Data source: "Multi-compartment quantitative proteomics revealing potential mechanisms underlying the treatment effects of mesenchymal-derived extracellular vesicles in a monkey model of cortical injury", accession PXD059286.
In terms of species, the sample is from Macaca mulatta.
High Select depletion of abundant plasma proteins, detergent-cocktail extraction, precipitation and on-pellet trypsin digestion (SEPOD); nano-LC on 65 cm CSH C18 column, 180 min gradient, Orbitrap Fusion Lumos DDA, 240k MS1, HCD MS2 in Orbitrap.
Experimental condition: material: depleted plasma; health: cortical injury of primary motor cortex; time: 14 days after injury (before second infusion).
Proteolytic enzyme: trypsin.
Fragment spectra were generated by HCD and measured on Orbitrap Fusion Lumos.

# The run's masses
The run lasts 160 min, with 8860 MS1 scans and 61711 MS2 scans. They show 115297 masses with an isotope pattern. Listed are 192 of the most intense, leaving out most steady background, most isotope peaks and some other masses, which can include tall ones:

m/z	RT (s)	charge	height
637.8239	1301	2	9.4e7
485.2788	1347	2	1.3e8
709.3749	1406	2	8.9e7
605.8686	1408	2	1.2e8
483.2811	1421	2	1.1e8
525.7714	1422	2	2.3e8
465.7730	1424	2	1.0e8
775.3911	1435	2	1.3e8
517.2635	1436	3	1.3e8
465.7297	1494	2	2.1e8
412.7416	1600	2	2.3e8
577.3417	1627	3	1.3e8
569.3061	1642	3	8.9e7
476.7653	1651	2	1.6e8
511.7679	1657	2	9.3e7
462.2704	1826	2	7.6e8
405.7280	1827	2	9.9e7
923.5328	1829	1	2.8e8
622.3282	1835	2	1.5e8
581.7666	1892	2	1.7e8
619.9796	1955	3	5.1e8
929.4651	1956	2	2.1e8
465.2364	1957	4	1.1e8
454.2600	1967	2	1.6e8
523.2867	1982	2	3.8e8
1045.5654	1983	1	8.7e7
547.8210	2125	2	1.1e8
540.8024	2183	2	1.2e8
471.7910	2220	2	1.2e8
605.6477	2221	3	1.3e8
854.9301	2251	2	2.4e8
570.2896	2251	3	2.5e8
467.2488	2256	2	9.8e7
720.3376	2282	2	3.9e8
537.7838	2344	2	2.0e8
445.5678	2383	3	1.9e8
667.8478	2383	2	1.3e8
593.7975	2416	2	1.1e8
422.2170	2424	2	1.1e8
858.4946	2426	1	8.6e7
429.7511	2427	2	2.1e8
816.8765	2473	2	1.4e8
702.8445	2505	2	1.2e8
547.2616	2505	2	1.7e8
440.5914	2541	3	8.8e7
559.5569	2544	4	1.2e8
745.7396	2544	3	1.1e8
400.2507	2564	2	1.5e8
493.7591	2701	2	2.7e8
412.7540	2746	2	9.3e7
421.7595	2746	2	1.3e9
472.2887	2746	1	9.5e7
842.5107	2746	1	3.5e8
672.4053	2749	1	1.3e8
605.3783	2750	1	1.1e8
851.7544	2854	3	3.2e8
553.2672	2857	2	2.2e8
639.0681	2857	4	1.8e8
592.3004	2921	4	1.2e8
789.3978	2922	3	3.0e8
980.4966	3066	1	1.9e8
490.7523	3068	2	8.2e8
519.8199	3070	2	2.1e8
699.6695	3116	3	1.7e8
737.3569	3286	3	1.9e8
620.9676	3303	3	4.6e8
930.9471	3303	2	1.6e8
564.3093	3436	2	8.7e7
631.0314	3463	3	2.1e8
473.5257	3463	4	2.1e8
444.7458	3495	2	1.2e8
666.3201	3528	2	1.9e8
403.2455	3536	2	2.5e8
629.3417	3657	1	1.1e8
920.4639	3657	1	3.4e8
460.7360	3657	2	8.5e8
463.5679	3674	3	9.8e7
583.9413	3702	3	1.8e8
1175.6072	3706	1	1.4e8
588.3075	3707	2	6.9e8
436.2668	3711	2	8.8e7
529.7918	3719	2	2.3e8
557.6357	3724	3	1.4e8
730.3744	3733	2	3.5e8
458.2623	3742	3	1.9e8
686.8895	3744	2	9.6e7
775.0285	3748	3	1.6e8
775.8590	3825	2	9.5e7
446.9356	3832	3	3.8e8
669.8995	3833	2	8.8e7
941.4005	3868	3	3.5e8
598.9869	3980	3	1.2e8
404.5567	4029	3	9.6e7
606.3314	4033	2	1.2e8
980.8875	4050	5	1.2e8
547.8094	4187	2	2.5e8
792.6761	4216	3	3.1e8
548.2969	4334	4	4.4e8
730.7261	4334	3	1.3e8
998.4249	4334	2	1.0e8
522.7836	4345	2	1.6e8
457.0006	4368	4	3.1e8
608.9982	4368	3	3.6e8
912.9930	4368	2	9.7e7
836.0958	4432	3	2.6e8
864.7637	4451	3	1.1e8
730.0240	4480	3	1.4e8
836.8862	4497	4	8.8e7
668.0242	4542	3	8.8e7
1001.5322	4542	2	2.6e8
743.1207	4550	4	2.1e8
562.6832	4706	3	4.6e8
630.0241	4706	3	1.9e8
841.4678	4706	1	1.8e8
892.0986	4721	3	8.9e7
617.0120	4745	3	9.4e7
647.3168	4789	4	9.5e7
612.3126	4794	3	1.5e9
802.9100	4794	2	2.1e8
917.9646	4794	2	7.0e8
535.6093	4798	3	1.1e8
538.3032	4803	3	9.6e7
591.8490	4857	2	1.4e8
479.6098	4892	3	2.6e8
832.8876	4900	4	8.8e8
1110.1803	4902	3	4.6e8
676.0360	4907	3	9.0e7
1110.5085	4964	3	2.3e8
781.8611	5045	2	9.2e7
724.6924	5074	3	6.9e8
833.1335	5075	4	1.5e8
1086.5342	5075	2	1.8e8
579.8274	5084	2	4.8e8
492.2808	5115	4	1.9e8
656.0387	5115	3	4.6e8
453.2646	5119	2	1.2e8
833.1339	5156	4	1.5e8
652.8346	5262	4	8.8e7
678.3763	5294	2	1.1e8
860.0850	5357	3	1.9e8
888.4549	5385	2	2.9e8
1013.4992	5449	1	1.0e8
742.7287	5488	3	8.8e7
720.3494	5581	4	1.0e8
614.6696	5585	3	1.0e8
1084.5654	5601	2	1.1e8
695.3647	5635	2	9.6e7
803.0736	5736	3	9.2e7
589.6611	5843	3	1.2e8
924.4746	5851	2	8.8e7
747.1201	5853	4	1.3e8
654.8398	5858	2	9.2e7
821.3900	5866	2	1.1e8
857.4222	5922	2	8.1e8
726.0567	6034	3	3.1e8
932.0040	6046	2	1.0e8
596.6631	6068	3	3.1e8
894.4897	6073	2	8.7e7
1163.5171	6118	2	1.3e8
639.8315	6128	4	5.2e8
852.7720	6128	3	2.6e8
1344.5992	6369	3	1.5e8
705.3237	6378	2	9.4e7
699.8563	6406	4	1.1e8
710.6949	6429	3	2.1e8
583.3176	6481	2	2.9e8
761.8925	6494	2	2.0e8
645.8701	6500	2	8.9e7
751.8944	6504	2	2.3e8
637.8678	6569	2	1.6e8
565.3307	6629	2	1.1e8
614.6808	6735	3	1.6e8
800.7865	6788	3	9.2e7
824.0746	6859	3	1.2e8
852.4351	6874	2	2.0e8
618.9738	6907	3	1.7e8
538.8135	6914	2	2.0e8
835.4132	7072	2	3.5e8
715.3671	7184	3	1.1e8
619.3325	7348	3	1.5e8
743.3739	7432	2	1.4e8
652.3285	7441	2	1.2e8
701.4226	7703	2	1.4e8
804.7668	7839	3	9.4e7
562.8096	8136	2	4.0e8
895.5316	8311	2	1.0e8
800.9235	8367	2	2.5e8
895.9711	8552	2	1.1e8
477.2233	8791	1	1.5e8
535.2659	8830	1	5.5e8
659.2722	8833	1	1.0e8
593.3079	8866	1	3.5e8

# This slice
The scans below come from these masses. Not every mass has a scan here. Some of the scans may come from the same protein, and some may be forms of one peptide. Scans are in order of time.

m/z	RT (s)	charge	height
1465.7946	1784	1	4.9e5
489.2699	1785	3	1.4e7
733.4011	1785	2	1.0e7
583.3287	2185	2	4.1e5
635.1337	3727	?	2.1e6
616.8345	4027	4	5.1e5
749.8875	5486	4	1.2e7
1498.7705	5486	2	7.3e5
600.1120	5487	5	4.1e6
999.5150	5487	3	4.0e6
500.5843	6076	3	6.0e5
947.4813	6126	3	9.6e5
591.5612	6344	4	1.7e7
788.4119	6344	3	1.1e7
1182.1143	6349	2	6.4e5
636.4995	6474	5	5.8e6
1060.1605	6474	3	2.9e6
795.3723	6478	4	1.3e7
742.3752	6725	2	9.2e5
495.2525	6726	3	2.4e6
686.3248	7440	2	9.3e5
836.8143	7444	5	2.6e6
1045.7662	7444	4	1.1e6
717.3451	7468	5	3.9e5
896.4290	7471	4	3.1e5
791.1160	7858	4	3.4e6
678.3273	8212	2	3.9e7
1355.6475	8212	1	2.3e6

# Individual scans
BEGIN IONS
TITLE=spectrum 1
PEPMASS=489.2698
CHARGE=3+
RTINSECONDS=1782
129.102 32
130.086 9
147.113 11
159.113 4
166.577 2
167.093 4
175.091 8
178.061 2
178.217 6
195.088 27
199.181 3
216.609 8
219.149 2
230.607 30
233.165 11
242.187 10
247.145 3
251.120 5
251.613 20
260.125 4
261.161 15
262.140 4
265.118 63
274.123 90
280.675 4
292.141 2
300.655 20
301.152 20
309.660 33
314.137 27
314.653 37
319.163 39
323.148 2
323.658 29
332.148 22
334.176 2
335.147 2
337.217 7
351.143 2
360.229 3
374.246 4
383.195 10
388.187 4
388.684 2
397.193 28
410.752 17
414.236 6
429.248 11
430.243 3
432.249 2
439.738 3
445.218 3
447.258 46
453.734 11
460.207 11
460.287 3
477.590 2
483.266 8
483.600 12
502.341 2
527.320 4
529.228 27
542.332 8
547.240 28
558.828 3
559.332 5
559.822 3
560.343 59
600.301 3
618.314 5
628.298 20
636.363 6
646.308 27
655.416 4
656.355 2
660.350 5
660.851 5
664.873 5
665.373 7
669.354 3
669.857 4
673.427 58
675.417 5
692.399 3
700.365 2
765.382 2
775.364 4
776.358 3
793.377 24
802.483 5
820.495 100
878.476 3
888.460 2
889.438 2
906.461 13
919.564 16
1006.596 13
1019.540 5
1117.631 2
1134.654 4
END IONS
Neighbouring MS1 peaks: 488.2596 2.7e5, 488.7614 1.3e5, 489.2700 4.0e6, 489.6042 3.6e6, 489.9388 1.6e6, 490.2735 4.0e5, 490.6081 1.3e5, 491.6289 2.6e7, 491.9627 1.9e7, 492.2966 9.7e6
Call: HGHQSVFLIKGDK, confident
Labelled peaks:
  820.495 y7
  274.123 b5++
  265.118 b5-H2O++
  560.343 y5
  673.427 y6
  447.258 y4
  319.163 y3
  314.653 b6-H2O++
  129.102 y1-H2O
  230.607 b4++
  323.658 b6++
  397.193 b7++
  547.240 b5
  195.088 b2
  646.308 b6
  529.228 b5-H2O
  314.137 b3-H2O
  793.377 b7
  332.148 b3
  301.152 y3-H2O
  628.298 b6-H2O
  410.752 y7++
  919.564 y8
  261.161 internal-FL
  1006.596 y9
  906.461 b8
  483.600 parent-NH3+++
  453.734 b8++
  147.113 y1
  429.248 y4-H2O
  460.207 b4
  233.165 internal-FL-CO
  242.187 internal-IK
  130.086 y1-NH3
  542.332 y5-H2O
  483.266 parent-H2O+++
  337.217 y6++
  665.373 y12++ isotope
  414.236 internal-IKGD
  636.363 y11++
  660.851 b12++ isotope
  664.873 y12++
  1019.540 b9
  802.483 y7-H2O
  660.350 b12++
  618.314 a6
  262.140 y2
  655.416 y6-H2O
  167.093 a2
  280.675 y5++
  374.246 internal-FLI
  1134.654 y10
  775.364 b7-H2O
  388.187 b7-H2O++
  558.828 y10-H2O++
  776.358 b7-NH3
  460.287 y8++
  247.145 internal-VF
  360.229 internal-VFL
  445.218 b8-NH3++
  323.148 internal-GHQ
  656.355 y12-NH3++
  166.577 b3++
  889.438 b8-NH3
  334.176 internal-SVF
  765.382 a7
  219.149 internal-VF-CO
  502.341 internal-FLIK
  1117.631 y10-NH3

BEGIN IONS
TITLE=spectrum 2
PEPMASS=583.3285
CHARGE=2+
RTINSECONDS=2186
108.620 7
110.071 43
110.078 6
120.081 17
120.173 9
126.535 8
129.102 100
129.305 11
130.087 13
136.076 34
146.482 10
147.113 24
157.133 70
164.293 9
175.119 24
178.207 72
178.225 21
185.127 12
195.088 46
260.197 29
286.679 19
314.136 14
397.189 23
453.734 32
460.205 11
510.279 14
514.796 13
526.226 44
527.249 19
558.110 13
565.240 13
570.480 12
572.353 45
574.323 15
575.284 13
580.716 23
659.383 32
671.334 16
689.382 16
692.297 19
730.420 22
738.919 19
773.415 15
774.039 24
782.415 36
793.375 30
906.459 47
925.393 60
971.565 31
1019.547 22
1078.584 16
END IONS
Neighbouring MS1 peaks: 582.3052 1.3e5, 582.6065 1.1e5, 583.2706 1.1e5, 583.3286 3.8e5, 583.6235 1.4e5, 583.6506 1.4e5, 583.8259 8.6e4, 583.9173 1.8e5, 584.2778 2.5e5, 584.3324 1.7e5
Relative to scan 1, this peptide measures about 300.15 Da lighter. Recurring here: scan 1's b2, b4, b7, b7++, b8, b8++, b9 and y1. Moved by the same mass, divided by the ion's charge: that scan's b12++ to 510.279 (b9++ here), y5 to 260.197 (y2 here), y12++ to 514.796 (y9++ here).
Call: HGHQSVFLIK, confident
Labelled peaks:
  129.102 y1-H2O
  906.459 b8
  195.088 b2
  110.071 imm. H
  453.734 b8++
  971.565 y8
  793.375 b7
  260.197 y2
  147.113 y1
  397.189 b7++
  1019.547 b9
  120.081 imm. F
  574.323 parent-H2O++
  314.136 b3-H2O
  510.279 b9++
  130.087 y1-NH3
  514.796 y9++
  460.205 b4

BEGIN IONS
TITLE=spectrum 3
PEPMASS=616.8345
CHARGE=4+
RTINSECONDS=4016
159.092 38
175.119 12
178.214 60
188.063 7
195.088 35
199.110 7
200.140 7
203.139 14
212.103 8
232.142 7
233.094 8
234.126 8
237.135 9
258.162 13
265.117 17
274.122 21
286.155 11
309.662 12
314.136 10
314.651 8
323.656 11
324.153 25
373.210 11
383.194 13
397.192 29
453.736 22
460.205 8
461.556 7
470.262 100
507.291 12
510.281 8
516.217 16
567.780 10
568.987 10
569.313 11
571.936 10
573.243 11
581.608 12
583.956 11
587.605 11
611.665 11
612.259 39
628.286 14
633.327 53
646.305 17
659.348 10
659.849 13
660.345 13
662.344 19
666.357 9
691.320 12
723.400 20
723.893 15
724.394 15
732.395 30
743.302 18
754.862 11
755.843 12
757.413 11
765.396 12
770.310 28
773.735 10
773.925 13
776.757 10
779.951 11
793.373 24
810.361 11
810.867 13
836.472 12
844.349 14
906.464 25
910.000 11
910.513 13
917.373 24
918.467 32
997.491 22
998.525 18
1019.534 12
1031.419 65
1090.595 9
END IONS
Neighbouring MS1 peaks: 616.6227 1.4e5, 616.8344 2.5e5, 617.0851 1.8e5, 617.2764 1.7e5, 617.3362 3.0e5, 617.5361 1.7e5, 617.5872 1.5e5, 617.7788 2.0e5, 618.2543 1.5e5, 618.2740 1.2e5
Against scan 1, the neutral mass is about 998.52 Da heavier. The peaks in common include that scan's b6, b6++, b7, b7++, b8, b8++, b9 and b12++. Moved by the same mass, divided by the ion's charge: scan 1's y6++ to 836.472 (y14++ here), y7++ to 910.000 (y15++ here).
Call: HGHQSVFLIKGDKVWVYPPEK, confident
Labelled peaks:
  470.262 y4
  633.327 y5
  159.092 imm. W
  195.088 b2
  918.467 y7
  732.395 y6
  397.192 b7++
  906.464 b8
  324.153 internal-PPE
  793.373 b7
  453.736 b8++
  274.122 b5++
  723.400 y12++
  646.305 b6
  265.117 b5-H2O++
  724.394 b13++
  628.286 b6-H2O
  773.925 b14++
  660.345 b12++
  258.162 internal-VW-CO
  659.849 y11++ isotope
  1019.534 b9
  836.472 y14++
  323.656 b6++
  373.210 y3
  286.155 internal-VW
  910.000 y15++
  757.413 y19+++
  314.136 b3-H2O
  659.348 y11++
  460.205 b4
  314.651 b6-H2O++
  510.281 b9++

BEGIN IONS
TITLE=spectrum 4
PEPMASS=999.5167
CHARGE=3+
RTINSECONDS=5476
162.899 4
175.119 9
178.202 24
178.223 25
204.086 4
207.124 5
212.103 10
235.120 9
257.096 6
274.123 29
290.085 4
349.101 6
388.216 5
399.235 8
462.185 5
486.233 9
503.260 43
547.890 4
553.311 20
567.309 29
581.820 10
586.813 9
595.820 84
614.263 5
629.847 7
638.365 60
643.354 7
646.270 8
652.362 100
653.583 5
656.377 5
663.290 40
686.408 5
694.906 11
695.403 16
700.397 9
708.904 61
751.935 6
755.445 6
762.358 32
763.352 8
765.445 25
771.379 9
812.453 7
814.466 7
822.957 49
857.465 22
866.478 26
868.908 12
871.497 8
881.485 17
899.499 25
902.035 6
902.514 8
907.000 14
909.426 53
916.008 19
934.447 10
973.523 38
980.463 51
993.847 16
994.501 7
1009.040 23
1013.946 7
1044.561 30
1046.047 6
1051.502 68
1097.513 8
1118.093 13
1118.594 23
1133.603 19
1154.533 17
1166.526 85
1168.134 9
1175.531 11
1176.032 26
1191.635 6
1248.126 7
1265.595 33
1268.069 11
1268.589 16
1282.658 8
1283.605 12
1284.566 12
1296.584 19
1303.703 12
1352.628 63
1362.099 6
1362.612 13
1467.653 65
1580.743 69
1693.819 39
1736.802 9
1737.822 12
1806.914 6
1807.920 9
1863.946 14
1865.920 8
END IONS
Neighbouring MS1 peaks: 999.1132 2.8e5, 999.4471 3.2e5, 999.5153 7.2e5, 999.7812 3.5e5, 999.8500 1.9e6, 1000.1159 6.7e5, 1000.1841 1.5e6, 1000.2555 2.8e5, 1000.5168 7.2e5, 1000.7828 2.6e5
Call: RLEKEVGSPHGIILDSVDAAFVC[+57.0215]PGSSR, confident
Labelled peaks:
  652.362 b12++
  1166.526 y11
  595.820 b11++
  1580.743 y15
  1051.502 y10
  1467.653 y14
  1352.628 y13
  708.904 b13++
  638.365 b5-H2O
  909.426 y8
  980.463 y9
  822.957 b15++
  503.260 y5
  663.290 y6
  1693.819 y16
  973.523 b18++
  1265.595 y12
  762.358 y7
  1044.561 b20++
  567.309 b10++
  866.478 b16++
  899.499 b8
  765.445 b14++
  1118.594 b21++ isotope
  1009.040 b19++
  857.465 b16-H2O++
  916.008 b17++
  1133.603 b10
  881.485 b8-H2O
  993.847 parent-NH3+++
  1863.946 y18
  907.000 b17-H2O++
  1118.093 b21++
  1303.703 b12
  1807.920 y17 isotope
  700.397 b13-NH3++
  175.119 y1
  235.120 internal-PH
  486.233 y5-NH3
  586.813 b11-H2O++
  871.497 a8
  399.235 b3
  646.270 y6-NH3
  643.354 b12-H2O++
  1806.914 y17
  755.445 b6
  656.377 b5
  207.124 internal-PH-CO
Likely also present: LC[+57.0215]MGPSPNLC[+57.0215]EPNNKEGYYGYTGAFR, charge 3, m/z 999.11; its peaks: b2 274.123, b4 462.185, y7 771.379, y8 934.447, y9 1097.513, y10 1154.533, y15 1736.802

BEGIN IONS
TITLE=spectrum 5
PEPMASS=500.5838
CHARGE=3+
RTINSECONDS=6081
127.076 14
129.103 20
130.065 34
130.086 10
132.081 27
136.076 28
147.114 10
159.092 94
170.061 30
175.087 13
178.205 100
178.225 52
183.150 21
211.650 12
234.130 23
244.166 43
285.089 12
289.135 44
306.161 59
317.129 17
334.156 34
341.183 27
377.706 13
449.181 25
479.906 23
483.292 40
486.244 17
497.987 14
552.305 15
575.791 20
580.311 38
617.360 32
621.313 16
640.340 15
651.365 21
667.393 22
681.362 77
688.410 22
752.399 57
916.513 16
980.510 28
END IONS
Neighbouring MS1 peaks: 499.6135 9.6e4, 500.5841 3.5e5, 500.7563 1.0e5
Call: WFWDLATGTM[+15.9949]KK, confident
Labelled peaks:
  159.092 imm. W
  681.362 y6
  306.161 a2
  752.399 y7
  580.311 y5
  334.156 b2
  617.360 y6-CH4SO
  980.510 y9
  341.183 y6++
  449.181 internal-FWD
  129.103 y1-H2O
  916.513 y9-CH4SO
  147.114 y1
  130.086 y1-NH3

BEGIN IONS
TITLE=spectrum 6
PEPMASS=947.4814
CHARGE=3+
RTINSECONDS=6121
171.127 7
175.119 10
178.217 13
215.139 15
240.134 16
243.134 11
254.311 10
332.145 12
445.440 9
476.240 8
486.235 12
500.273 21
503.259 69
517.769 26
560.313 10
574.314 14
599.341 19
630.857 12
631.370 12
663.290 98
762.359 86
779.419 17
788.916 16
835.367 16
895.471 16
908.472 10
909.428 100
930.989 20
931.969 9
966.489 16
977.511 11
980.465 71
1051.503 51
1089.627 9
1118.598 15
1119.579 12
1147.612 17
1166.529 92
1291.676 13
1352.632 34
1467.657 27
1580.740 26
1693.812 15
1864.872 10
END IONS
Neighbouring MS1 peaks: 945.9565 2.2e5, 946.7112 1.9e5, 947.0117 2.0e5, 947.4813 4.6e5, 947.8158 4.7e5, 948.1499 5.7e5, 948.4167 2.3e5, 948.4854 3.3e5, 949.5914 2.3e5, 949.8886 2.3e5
Against scan 4, this peptide measures about 156.11 Da lighter. Shared peaks include scan 4's y8, y9, y10, y11, y13, y14, y15 and y16. Shifted by that mass, divided by the ion's charge: that scan's b3 to 243.134 (b2 here), b5 to 500.273 (b4 here), b6 to 599.341 (b5 here), b10 to 977.511 (b9 here), b11++ to 517.769 (b10++ here).
Call: LEKEVGSPHGIILDSVDAAFVC[+57.0215]PGSSR, confident
Labelled peaks:
  909.428 y8
  663.290 y6
  1166.529 y11
  762.359 y7
  980.465 y9
  503.259 y5
  1051.503 y10
  1352.632 y13
  1467.657 y14
  1580.740 y15
  517.769 b10++
  500.273 b4
  930.989 b18++
  599.341 b5
  779.419 b15-H2O++
  1147.612 b11
  895.471 b17++
  215.139 a2
  1693.812 y16
  574.314 b11++
  332.145 y6++
  630.857 b12++
  486.235 y5-NH3
  977.511 b9
  243.134 b2
  175.119 y1

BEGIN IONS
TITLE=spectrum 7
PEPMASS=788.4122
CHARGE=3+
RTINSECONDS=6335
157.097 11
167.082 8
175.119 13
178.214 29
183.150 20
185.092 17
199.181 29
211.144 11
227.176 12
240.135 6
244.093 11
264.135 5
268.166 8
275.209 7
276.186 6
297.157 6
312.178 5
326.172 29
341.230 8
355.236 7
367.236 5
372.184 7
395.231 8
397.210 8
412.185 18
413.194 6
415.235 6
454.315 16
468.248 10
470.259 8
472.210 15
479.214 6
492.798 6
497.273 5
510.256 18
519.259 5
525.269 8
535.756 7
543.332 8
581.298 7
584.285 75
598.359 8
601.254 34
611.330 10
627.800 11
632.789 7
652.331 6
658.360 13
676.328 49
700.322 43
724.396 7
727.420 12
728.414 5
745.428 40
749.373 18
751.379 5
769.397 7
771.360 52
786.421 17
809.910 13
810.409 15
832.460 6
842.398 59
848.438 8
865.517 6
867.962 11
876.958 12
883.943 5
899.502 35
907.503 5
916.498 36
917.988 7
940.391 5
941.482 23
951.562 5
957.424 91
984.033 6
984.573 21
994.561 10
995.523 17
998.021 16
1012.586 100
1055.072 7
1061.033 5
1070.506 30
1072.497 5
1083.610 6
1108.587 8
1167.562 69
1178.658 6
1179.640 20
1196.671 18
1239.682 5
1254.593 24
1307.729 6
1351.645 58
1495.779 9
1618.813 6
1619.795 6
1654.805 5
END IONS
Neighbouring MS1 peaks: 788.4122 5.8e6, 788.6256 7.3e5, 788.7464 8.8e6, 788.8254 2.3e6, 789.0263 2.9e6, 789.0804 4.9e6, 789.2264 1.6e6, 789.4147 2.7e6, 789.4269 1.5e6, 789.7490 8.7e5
Call: LLQDKFPGIPSPLDAAVEC[+57.0215]HR, confident
Labelled peaks:
  1012.586 b9
  957.424 y8
  584.285 y10++
  1167.562 y10
  842.398 y7
  1351.645 y12
  771.360 y6
  676.328 y12++
  700.322 y5
  745.428 b6
  899.502 b8
  601.254 y4
  1070.506 y9
  199.181 a2
  326.172 internal-PLD
  1254.593 y11
  183.150 internal-IP-CO
  1179.640 b11-NH3
  1196.671 b11
  510.256 internal-PSPLD
  185.092 internal-PS
  810.409 y15++ isotope
  472.210 y3
  175.119 y1
  809.910 y15++
  727.420 b6-H2O
  227.176 b2
  627.800 y11++
  157.097 internal-PS-CO
  211.144 internal-IP
  244.093 internal-QD
  468.248 internal-PLDAA
  268.166 internal-PGI
  598.359 b5
  397.210 internal-PLDA
  470.259 b4
  395.231 internal-IPSP
  167.082 internal-PS-H2O
  535.756 y9++
  355.236 b3
  581.298 internal-PSPLDA
  415.235 internal-FPGI
  1618.813 y15
  1178.658 b11-H2O
  832.460 b16++
  479.214 y8++
  940.391 y8-NH3
  519.259 internal-QDKF
  312.178 y2

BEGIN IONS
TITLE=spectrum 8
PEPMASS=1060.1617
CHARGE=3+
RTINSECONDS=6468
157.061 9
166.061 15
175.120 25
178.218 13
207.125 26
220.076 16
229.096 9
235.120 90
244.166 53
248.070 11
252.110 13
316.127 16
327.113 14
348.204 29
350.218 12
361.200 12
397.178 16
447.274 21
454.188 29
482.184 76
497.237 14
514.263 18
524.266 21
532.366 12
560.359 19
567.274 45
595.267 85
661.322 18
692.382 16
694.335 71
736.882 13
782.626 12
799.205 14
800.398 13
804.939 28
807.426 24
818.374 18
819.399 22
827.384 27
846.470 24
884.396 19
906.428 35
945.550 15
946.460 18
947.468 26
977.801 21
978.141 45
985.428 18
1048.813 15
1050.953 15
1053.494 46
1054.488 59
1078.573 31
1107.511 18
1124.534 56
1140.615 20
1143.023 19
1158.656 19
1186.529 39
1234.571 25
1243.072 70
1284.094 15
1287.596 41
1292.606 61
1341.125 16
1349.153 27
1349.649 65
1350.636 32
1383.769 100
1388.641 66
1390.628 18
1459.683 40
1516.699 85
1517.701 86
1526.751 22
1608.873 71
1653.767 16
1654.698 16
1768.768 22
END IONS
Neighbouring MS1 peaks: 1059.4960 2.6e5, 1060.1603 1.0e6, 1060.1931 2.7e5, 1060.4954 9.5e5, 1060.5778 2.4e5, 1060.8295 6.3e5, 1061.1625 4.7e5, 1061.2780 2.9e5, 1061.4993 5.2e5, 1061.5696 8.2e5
Call: C[+57.0215]SPHLVLSALMSDNHGATYAFSGTHYWR, confident
Labelled peaks:
  235.120 internal-PH
  1517.701 y13 isotope
  1516.699 y13
  595.267 b5
  482.184 b4
  694.335 b6
  1243.072 y22++
  1388.641 y11
  1349.649 y24++ isotope
  1292.606 y23++
  1054.488 parent-NH3+++
  1124.534 y9
  1053.494 y8
  567.274 a5
  1287.596 y10
  1459.683 y12
  1186.529 y21++
  906.428 y7
  1078.573 b10
  348.204 internal-PHL
  454.188 a4
  827.384 y14++
  1349.153 y24++
  947.468 b9-H2O
  207.125 internal-PH-CO
  1234.571 y22-NH3++
  175.120 y1
  807.426 b7
  819.399 y6
  524.266 y3
  447.274 internal-PHLV
  1143.023 y20++
  884.396 y15++
  560.359 internal-PHLVL
  818.374 y14-H2O++
  985.428 y17++
  1107.511 y19++
  661.322 y4
  946.460 b18++
  1653.767 y14
  220.076 a2
  1050.953 y18++
  1284.094 y23-NH3++
  327.113 b3-H2O
  252.110 internal-NH
  350.218 internal-HLV
  361.200 y2
  248.070 b2

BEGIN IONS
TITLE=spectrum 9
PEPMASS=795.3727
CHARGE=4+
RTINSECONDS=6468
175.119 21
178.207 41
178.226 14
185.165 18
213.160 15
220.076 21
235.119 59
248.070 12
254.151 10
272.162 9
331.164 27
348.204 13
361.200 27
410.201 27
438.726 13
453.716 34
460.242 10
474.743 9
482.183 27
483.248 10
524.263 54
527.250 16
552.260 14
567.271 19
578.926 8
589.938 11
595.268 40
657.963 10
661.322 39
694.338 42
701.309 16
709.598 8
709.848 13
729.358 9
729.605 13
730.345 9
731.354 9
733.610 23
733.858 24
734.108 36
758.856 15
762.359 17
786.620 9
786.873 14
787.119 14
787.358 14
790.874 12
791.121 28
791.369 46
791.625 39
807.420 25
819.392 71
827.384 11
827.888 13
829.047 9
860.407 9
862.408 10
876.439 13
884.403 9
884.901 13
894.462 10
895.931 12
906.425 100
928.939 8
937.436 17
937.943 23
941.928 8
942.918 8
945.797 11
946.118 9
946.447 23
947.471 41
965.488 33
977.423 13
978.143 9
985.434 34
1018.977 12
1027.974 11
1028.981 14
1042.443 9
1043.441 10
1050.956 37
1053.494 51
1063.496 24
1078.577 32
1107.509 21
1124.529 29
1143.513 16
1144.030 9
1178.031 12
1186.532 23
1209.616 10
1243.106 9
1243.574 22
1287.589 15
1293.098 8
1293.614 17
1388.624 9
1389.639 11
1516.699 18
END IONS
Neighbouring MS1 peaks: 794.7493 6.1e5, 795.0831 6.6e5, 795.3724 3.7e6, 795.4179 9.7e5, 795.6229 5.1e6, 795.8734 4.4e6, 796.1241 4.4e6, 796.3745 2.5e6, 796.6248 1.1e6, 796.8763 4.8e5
The same neutral mass as scan 8, at another charge and at about the same time. The peaks in common include that scan's y10, y13, y14++, y15++, y17++, y18++, y19++ and y21++.
Call: C[+57.0215]SPHLVLSALMSDNHGATYAFSGTHYWR, confident
Labelled peaks:
  906.425 y7
  819.392 y6
  235.119 internal-PH
  524.263 y3
  1053.494 y8
  791.369 parent-NH3++++ isotope
  694.338 b6
  947.471 b9-H2O
  595.268 b5
  661.322 y4
  791.625 parent-NH3++++ 2nd isotope
  1050.956 y18++
  734.108 y26++++ 2nd isotope
  985.434 y17++
  453.716 y7++
  965.488 b9
  1078.577 b10
  1124.529 y9
  791.121 parent-NH3++++
  361.200 y2
  482.183 b4
  331.164 y4++
  410.201 y6++
  807.420 b7
  733.858 y26++++ isotope
  1063.496 b20++
  733.610 y26++++
  946.447 b18++
  1186.532 y21++
  937.943 b18-NH3++
  175.119 y1
  220.076 a2
  1107.509 y19++
  567.271 a5
  185.165 internal-LV-CO
  1516.699 y13
  937.436 b18-H2O++
  527.250 y8++
  1287.589 y10
  758.856 y13++
  213.160 internal-LV
  787.358 b22+++
  827.888 y14++ isotope
  876.439 b8-H2O
  884.901 y15++ isotope
  348.204 internal-PHL
  438.726 b8-H2O++
  1018.977 b19-H2O++
  790.874 parent-H2O++++
  248.070 b2
  895.931 b17++
  1178.031 y21-NH3++
  1027.974 b19++
  827.384 y14++
  589.938 y15+++
  894.462 b8
  483.248 b9++
  1209.616 b11
  254.151 internal-LSA-H2O
  829.047 y22+++
  884.403 y15++
  272.162 internal-LSA
  1042.443 y18-NH3++
  860.407 b16++
  730.345 y12++
  941.928 y16++

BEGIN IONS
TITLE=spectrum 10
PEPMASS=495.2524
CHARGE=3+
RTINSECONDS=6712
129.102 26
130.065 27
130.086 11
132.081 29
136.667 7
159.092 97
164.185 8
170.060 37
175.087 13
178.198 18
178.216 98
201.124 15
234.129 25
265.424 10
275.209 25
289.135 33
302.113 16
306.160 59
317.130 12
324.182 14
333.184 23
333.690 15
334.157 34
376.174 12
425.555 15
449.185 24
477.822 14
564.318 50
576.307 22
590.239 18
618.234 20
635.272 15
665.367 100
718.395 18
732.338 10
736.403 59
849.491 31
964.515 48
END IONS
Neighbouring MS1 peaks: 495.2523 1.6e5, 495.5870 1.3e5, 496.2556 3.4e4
Relative to scan 5, the neutral mass is about 15.99 Da lighter. Shared peaks include scan 5's b2. Moved by the same mass, divided by the ion's charge: that scan's y5 to 564.318, y6 to 665.367, y6++ to 333.184, y7 to 736.403, y9 to 964.515.
Call: WFWDLATGTMKK, confident
Labelled peaks:
  665.367 y6
  159.092 imm. W
  736.403 y7
  306.160 a2
  564.318 y5
  964.515 y9
  334.157 b2
  849.491 y8
  129.102 y1-H2O
  275.209 y2
  449.185 internal-FWD
  333.184 y6++
  718.395 y7-H2O
  302.113 internal-WD
  635.272 b4
  324.182 y6-H2O++
  130.086 y1-NH3

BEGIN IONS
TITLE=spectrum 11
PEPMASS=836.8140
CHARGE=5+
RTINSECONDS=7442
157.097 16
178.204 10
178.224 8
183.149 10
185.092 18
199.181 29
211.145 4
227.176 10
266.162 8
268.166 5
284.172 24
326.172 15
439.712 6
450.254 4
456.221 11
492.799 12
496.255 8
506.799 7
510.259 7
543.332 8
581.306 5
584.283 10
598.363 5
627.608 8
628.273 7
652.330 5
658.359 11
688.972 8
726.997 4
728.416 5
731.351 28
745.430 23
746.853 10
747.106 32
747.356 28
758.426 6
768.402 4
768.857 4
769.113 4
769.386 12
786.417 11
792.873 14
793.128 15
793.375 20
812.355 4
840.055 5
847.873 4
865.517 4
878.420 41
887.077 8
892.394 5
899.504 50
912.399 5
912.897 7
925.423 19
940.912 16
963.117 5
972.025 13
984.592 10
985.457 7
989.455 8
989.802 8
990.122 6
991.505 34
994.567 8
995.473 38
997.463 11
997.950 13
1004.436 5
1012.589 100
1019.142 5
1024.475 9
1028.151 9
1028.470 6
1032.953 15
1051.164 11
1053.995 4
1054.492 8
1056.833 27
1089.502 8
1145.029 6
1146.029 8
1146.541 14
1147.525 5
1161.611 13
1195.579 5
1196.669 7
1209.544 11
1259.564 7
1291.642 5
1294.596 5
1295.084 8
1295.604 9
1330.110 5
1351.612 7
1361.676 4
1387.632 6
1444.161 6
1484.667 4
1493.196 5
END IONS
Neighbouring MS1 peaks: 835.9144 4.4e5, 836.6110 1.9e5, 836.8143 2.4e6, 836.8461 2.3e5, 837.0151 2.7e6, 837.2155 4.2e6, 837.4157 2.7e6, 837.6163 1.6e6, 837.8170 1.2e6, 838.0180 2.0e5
Against scan 7, this peptide measures about 1816.82 Da heavier. Shared peaks include scan 7's b2, b5, b6, b8, b9 and b11. Moved by the same mass, divided by the ion's charge: that scan's y8++ to 1387.632 (y24++ here), y9++ to 1444.161 (y25++ here).
Call: LLQDKFPGIPSPLDAAVEC[+57.0215]HRGEC[+57.0215]QAEGILFFQGDHK, confident
Labelled peaks:
  1012.589 b9
  899.504 b8
  878.420 y7
  995.473 y26+++
  991.505 y8
  199.181 a2
  731.351 y6
  1056.833 y28+++
  284.172 y2
  745.430 b6
  925.423 y24+++
  185.092 internal-PS
  157.097 internal-PS-CO
  326.172 internal-PLD
  1161.611 y10
  1209.544 y20++
  456.221 y4
  183.149 internal-IP-CO
  227.176 b2
  584.283 y5
  984.592 a9
  1024.475 y27+++
  994.567 b9-H2O
  496.255 y8++
  266.162 y2-H2O
  887.077 y23+++
  510.259 internal-PSPLD
  506.799 b9++
  1196.669 b11
  1444.161 y25++
  1387.632 y24++
  439.712 y7++
  1145.029 y19++
  581.306 y10++
  598.363 b5
  963.117 y25+++
  1330.110 y23++
  268.166 internal-PGI
  1294.596 y22++
  450.254 b8++
  1361.676 y12
  211.145 internal-IP

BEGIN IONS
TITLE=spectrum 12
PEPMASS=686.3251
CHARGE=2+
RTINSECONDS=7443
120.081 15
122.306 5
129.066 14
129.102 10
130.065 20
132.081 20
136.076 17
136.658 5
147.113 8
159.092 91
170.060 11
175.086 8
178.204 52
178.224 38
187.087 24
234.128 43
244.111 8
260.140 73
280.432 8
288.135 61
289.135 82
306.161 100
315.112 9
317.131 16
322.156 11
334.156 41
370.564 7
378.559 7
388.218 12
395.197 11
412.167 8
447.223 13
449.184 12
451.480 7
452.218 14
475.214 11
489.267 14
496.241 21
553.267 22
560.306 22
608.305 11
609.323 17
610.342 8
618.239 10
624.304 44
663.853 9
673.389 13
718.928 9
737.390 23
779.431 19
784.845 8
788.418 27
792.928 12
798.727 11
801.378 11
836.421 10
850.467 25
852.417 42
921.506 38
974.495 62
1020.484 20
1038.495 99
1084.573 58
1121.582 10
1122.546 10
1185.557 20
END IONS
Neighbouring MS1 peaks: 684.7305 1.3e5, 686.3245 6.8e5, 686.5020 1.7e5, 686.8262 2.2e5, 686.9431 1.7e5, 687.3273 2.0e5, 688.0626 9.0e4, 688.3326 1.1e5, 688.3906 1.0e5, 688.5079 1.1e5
Against scan 5, the neutral mass is about 128.09 Da lighter. The peaks in common include scan 5's b2 and y1. Moved by the same mass: scan 5's y5 to 452.218 (y4 here), y6 to 553.267 (y5 here), y7 to 624.304 (y6 here), y9 to 852.417 (y8 here).
Call: WFWDLATGTM[+15.9949]K, confident
Labelled peaks:
  306.161 a2
  1038.495 y9
  159.092 imm. W
  974.495 y9-CH4SO
  624.304 y6
  852.417 y8
  334.156 b2
  788.418 y8-CH4SO
  737.390 y7
  553.267 y5
  560.306 y6-CH4SO
  1020.484 y9-H2O
  1185.557 y10
  120.081 imm. F
  452.218 y4
  489.267 y5-CH4SO
  673.389 y7-CH4SO
  449.184 internal-FWD
  388.218 y4-CH4SO
  395.197 y3
  801.378 b6-H2O
  129.102 y1-H2O
  147.113 y1

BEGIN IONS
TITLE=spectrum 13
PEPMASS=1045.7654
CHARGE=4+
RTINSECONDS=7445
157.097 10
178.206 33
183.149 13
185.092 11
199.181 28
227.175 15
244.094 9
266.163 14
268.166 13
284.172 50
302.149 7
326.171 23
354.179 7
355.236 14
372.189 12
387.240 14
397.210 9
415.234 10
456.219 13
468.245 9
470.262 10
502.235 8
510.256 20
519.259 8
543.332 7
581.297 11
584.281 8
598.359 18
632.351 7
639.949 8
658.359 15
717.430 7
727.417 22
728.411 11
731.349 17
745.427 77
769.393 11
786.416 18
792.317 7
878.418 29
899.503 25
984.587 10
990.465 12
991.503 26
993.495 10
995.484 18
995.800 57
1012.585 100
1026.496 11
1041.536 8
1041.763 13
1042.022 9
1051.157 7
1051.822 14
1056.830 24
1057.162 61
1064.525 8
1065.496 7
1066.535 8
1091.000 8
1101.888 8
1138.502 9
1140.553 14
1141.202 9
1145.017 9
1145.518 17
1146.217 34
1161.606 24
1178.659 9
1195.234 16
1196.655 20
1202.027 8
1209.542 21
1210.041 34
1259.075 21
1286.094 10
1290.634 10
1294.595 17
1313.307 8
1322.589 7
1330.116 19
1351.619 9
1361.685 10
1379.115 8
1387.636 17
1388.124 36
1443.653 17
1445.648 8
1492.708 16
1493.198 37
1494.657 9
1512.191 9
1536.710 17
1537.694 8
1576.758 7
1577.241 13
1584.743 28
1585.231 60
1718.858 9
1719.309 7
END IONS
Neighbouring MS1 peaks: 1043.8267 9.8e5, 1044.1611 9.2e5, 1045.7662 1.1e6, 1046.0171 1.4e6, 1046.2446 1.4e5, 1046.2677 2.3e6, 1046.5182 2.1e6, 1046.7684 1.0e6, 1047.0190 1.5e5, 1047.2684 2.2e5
Same neutral mass as scan 11, in a different charge state and at about the same time. Shared peaks include scan 11's y10, y12, y19++, y20++, y22++, y23++, y24++ and y28+++.
Call: LLQDKFPGIPSPLDAAVEC[+57.0215]HRGEC[+57.0215]QAEGILFFQGDHK, confident
Labelled peaks:
  1012.585 b9
  745.427 b6
  1057.162 y28+++ isotope
  1585.231 y28++ isotope
  284.172 y2
  1493.198 y26++ isotope
  1210.041 y20++ isotope
  878.418 y7
  1584.743 y28++
  199.181 a2
  991.503 y8
  899.503 b8
  1161.606 y10
  1056.830 y28+++
  326.171 internal-PLD
  727.417 b6-H2O
  1259.075 y21++
  1209.542 y20++
  510.256 internal-PSPLD
  1330.116 y23++
  598.359 b5
  1387.636 y24++
  1294.595 y22++
  1145.518 y19++ isotope
  731.349 y6
  1492.708 y26++
  227.175 b2
  266.163 y2-H2O
  355.236 b3
  268.166 internal-PGI
  456.219 y4
  372.189 internal-QDK
  185.092 internal-PS
  581.297 internal-PSPLDA
  1361.685 y12
  415.234 internal-FPGI
  984.587 a9
  470.262 b4
  1286.094 y22-NH3++
  157.097 internal-PS-CO
  1145.017 y19++
  244.094 internal-QD
  1178.659 b11-H2O
  397.210 internal-PLDA
  468.245 internal-PLDAA
  519.259 internal-QDKF
  1379.115 y24-NH3++
  584.281 y5
  302.149 internal-FPG
  717.430 a6

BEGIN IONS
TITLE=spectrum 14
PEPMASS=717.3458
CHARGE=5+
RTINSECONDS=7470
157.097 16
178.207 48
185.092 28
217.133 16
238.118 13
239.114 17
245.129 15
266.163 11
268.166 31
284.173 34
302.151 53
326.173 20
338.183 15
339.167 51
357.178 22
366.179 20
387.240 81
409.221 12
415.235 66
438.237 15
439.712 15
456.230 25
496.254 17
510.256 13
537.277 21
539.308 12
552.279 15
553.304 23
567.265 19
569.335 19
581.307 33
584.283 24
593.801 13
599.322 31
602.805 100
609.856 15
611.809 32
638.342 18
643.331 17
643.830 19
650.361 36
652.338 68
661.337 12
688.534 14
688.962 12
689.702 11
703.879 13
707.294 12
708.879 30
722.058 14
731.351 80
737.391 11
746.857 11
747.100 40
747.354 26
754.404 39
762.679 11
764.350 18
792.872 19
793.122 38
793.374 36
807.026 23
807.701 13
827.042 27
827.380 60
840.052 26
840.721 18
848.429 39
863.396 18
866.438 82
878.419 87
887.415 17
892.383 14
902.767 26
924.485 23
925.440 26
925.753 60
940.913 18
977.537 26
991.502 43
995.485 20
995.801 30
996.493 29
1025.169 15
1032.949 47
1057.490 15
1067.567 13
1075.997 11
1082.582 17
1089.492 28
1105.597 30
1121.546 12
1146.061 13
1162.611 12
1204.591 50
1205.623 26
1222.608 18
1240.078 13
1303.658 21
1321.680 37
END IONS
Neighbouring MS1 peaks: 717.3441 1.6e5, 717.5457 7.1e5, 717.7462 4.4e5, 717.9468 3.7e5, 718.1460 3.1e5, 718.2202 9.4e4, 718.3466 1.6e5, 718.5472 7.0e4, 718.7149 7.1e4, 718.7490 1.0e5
Against scan 13, the neutral mass is about 597.34 Da lighter. Shared peaks include scan 13's y2, y5, y6, y7 and y8. Moved by the same mass: scan 13's b9 to 415.235 (b4 here).
Call: FPGIPSPLDAAVEC[+57.0215]HRGEC[+57.0215]QAEGILFFQGDHK, fairly confident
Labelled peaks:
  878.419 y7
  387.240 a4
  731.351 y6
  415.235 b4
  827.380 b23+++ isotope
  302.151 b3
  991.502 y8
  284.173 y2
  581.307 y10++
  599.322 b6
  268.166 internal-PGI
  827.042 b23+++
  584.283 y5
  924.485 b9
  357.178 y6-H2O++
  366.179 y6++
  326.173 internal-PLD
  863.396 y22+++
  496.254 y8++
  217.133 a2
  245.129 b2
  439.712 y7++
  510.256 internal-PSPLD
  1240.078 b23++
  266.163 y2-H2O

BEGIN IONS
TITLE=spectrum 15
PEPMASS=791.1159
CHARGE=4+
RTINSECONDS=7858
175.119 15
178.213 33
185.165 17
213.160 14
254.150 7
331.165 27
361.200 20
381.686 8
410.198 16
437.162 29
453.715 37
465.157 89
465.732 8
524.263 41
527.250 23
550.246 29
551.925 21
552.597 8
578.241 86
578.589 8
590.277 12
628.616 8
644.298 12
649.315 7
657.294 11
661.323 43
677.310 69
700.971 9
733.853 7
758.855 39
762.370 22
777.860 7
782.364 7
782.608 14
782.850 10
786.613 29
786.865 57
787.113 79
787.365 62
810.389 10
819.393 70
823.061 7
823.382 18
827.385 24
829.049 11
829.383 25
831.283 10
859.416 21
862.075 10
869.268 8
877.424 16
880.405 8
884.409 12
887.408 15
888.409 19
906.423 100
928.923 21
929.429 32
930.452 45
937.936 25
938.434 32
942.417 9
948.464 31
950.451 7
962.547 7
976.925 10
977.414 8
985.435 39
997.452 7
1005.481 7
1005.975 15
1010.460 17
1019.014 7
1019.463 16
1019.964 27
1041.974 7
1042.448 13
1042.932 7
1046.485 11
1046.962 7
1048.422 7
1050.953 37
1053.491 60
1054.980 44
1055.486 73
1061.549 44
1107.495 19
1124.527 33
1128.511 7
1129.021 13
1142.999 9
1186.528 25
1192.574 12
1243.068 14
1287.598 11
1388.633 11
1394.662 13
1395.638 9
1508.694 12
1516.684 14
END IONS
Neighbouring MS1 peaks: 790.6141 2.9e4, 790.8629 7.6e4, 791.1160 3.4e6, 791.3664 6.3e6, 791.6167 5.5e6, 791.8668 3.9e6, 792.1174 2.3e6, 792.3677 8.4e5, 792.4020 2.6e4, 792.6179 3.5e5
Relative to scan 9, this peptide measures about 17.03 Da lighter. The peaks in common include scan 9's y13++, y14++, y15++, y17++, y18++, y19++, y21++ and y22+++. Moved by the same mass: that scan's b4 to 465.157, b5 to 578.241, b6 to 677.310, b8 to 877.424, b9 to 948.464.
Call: C[+39.9949]SPHLVLSALMSDNHGATYAFSGTHYWR, leaning
Labelled peaks:
  906.423 y7
  465.157 b4
  578.241 b5
  787.113 parent-NH3++++ isotope
  1055.486 b20++ isotope
  819.393 y6
  677.310 b6
  787.365 parent-NH3++++ 2nd isotope
  1053.491 y8
  786.865 parent-NH3++++
  930.452 b9-H2O
  1054.980 b20++
  1061.549 b10
  661.323 y4
  524.263 y3
  758.855 y13++
  985.435 y17++
  453.715 y7++
  1050.953 y18++
  1124.527 y9
  929.429 b18-NH3++
  938.434 b18++ isotope
  948.464 b9
  786.613 parent-H2O++++
  437.162 a4
  550.246 a5
  1019.964 b19++ isotope
  331.165 y4++
  829.383 y22+++ isotope
  937.936 b18++
  1186.528 y21++
  827.385 y14++
  527.250 y8++
  762.370 y5
  551.925 y14+++
  859.416 b8-H2O
  928.923 b18-H2O++
  361.200 y2
  1107.495 y19++
  888.409 y7-H2O
  823.382 b15++
  1010.460 b19-H2O++
  185.165 internal-LV-CO
  877.424 b8
  410.198 y6++
  1019.463 b19++
  887.408 b17++
  175.119 y1
  213.160 internal-LV
  1243.068 y22++
  1516.684 y13
  1042.448 y18-NH3++
  1394.662 b13
  1129.021 b21++ isotope
  1508.694 b14
  644.298 y10++
  1192.574 b11
  884.409 y15++
  829.049 y22+++
  1388.633 y11
  657.294 y17+++
  1287.598 y10
  862.075 y23+++
  976.925 y17-NH3++
  700.971 y18+++
  465.732 b9-H2O++
  381.686 y5++
  649.315 a6
  1128.511 b21++

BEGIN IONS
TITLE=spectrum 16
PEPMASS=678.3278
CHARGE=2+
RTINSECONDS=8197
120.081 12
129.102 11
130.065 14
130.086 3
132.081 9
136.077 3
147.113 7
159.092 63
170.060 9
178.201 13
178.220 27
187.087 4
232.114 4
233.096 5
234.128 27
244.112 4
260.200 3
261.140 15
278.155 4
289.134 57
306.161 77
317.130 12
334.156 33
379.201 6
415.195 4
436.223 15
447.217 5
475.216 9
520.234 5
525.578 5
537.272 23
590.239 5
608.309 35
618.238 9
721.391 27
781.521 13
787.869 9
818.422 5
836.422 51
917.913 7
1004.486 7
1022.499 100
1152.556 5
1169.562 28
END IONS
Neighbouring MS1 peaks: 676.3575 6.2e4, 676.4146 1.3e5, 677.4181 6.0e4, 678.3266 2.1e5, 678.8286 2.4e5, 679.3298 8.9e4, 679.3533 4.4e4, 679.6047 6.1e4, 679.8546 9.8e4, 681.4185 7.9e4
Compared with scan 12, the neutral mass is about 15.99 Da lighter. Recurring here: that scan's b2 and y1. Shifted by that mass: scan 12's y3 to 379.201, y4 to 436.223, y5 to 537.272, y6 to 608.309, y7 to 721.391.
Call: WFWDLATGTMK, confident
Labelled peaks:
  1022.499 y9
  306.161 a2
  159.092 imm. W
  836.422 y8
  608.309 y6
  334.156 b2
  1169.562 y10
  721.391 y7
  537.272 y5
  436.223 y4
  120.081 imm. F
  129.102 y1-H2O
  1004.486 y9-H2O
  147.113 y1
  379.201 y3
  233.096 internal-TM
  520.234 b3
  278.155 y2
  415.195 internal-WDL
  130.086 y1-NH3

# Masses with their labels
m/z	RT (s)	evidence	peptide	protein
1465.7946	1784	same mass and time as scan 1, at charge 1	HGHQSVFLIKGDK	Hemopexin (G7NE15)
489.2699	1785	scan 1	HGHQSVFLIKGDK	Hemopexin (G7NE15)
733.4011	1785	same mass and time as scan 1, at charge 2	HGHQSVFLIKGDK	Hemopexin (G7NE15)
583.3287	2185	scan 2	HGHQSVFLIK	Hemopexin (G7NE15)
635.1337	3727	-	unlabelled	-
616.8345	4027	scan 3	HGHQSVFLIKGDKVWVYPPEK	Hemopexin (G7NE15)
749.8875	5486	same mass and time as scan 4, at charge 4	RLEKEVGSPHGIILDSVDAAFVC[+57.0215]PGSSR	Hemopexin (G7NE15)
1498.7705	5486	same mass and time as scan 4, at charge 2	RLEKEVGSPHGIILDSVDAAFVC[+57.0215]PGSSR	Hemopexin (G7NE15)
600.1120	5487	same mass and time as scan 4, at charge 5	RLEKEVGSPHGIILDSVDAAFVC[+57.0215]PGSSR	Hemopexin (G7NE15)
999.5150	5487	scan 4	RLEKEVGSPHGIILDSVDAAFVC[+57.0215]PGSSR	Hemopexin (G7NE15)
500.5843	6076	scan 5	WFWDLATGTM[+15.9949]KK	Hemopexin (G7NE15)
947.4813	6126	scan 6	LEKEVGSPHGIILDSVDAAFVC[+57.0215]PGSSR	Hemopexin (G7NE15)
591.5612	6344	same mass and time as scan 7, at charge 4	LLQDKFPGIPSPLDAAVEC[+57.0215]HR	Hemopexin (G7NE15)
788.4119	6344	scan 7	LLQDKFPGIPSPLDAAVEC[+57.0215]HR	Hemopexin (G7NE15)
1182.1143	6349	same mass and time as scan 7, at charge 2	LLQDKFPGIPSPLDAAVEC[+57.0215]HR	Hemopexin (G7NE15)
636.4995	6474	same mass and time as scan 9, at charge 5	C[+57.0215]SPHLVLSALMSDNHGATYAFSGTHYWR	Hemopexin (G7NE15)
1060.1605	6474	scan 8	C[+57.0215]SPHLVLSALMSDNHGATYAFSGTHYWR	Hemopexin (G7NE15)
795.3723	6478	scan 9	C[+57.0215]SPHLVLSALMSDNHGATYAFSGTHYWR	Hemopexin (G7NE15)
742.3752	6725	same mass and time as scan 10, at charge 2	WFWDLATGTMKK	Hemopexin (G7NE15)
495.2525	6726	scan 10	WFWDLATGTMKK	Hemopexin (G7NE15)
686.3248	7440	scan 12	WFWDLATGTM[+15.9949]K	Hemopexin (G7NE15)
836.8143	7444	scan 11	LLQDKFPGIPSPLDAAVEC[+57.0215]HRGEC[+57.0215]QAEGILFFQGDHK	Hemopexin (G7NE15)
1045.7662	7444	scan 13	LLQDKFPGIPSPLDAAVEC[+57.0215]HRGEC[+57.0215]QAEGILFFQGDHK	Hemopexin (G7NE15)
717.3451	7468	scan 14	FPGIPSPLDAAVEC[+57.0215]HRGEC[+57.0215]QAEGILFFQGDHK	Hemopexin (G7NE15)
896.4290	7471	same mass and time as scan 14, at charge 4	FPGIPSPLDAAVEC[+57.0215]HRGEC[+57.0215]QAEGILFFQGDHK	Hemopexin (G7NE15)
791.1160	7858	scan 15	C[+39.9949]SPHLVLSALMSDNHGATYAFSGTHYWR (uncertain)	Hemopexin (G7NE15), if the peptide is right
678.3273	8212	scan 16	WFWDLATGTMK	Hemopexin (G7NE15)
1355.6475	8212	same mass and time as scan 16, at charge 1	WFWDLATGTMK	Hemopexin (G7NE15)

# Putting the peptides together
- Scans 1, 2, 3, 4, 5, 6, 7, 8, 9, 10, 11, 12, 13, 14 and 16: 11 peptides of Hemopexin (EGK_06541, G7NE15). These scans cover residues 103-123, 131-179, 257-284 and 344-371 of its 462 residues. Scan 15 may belong here too.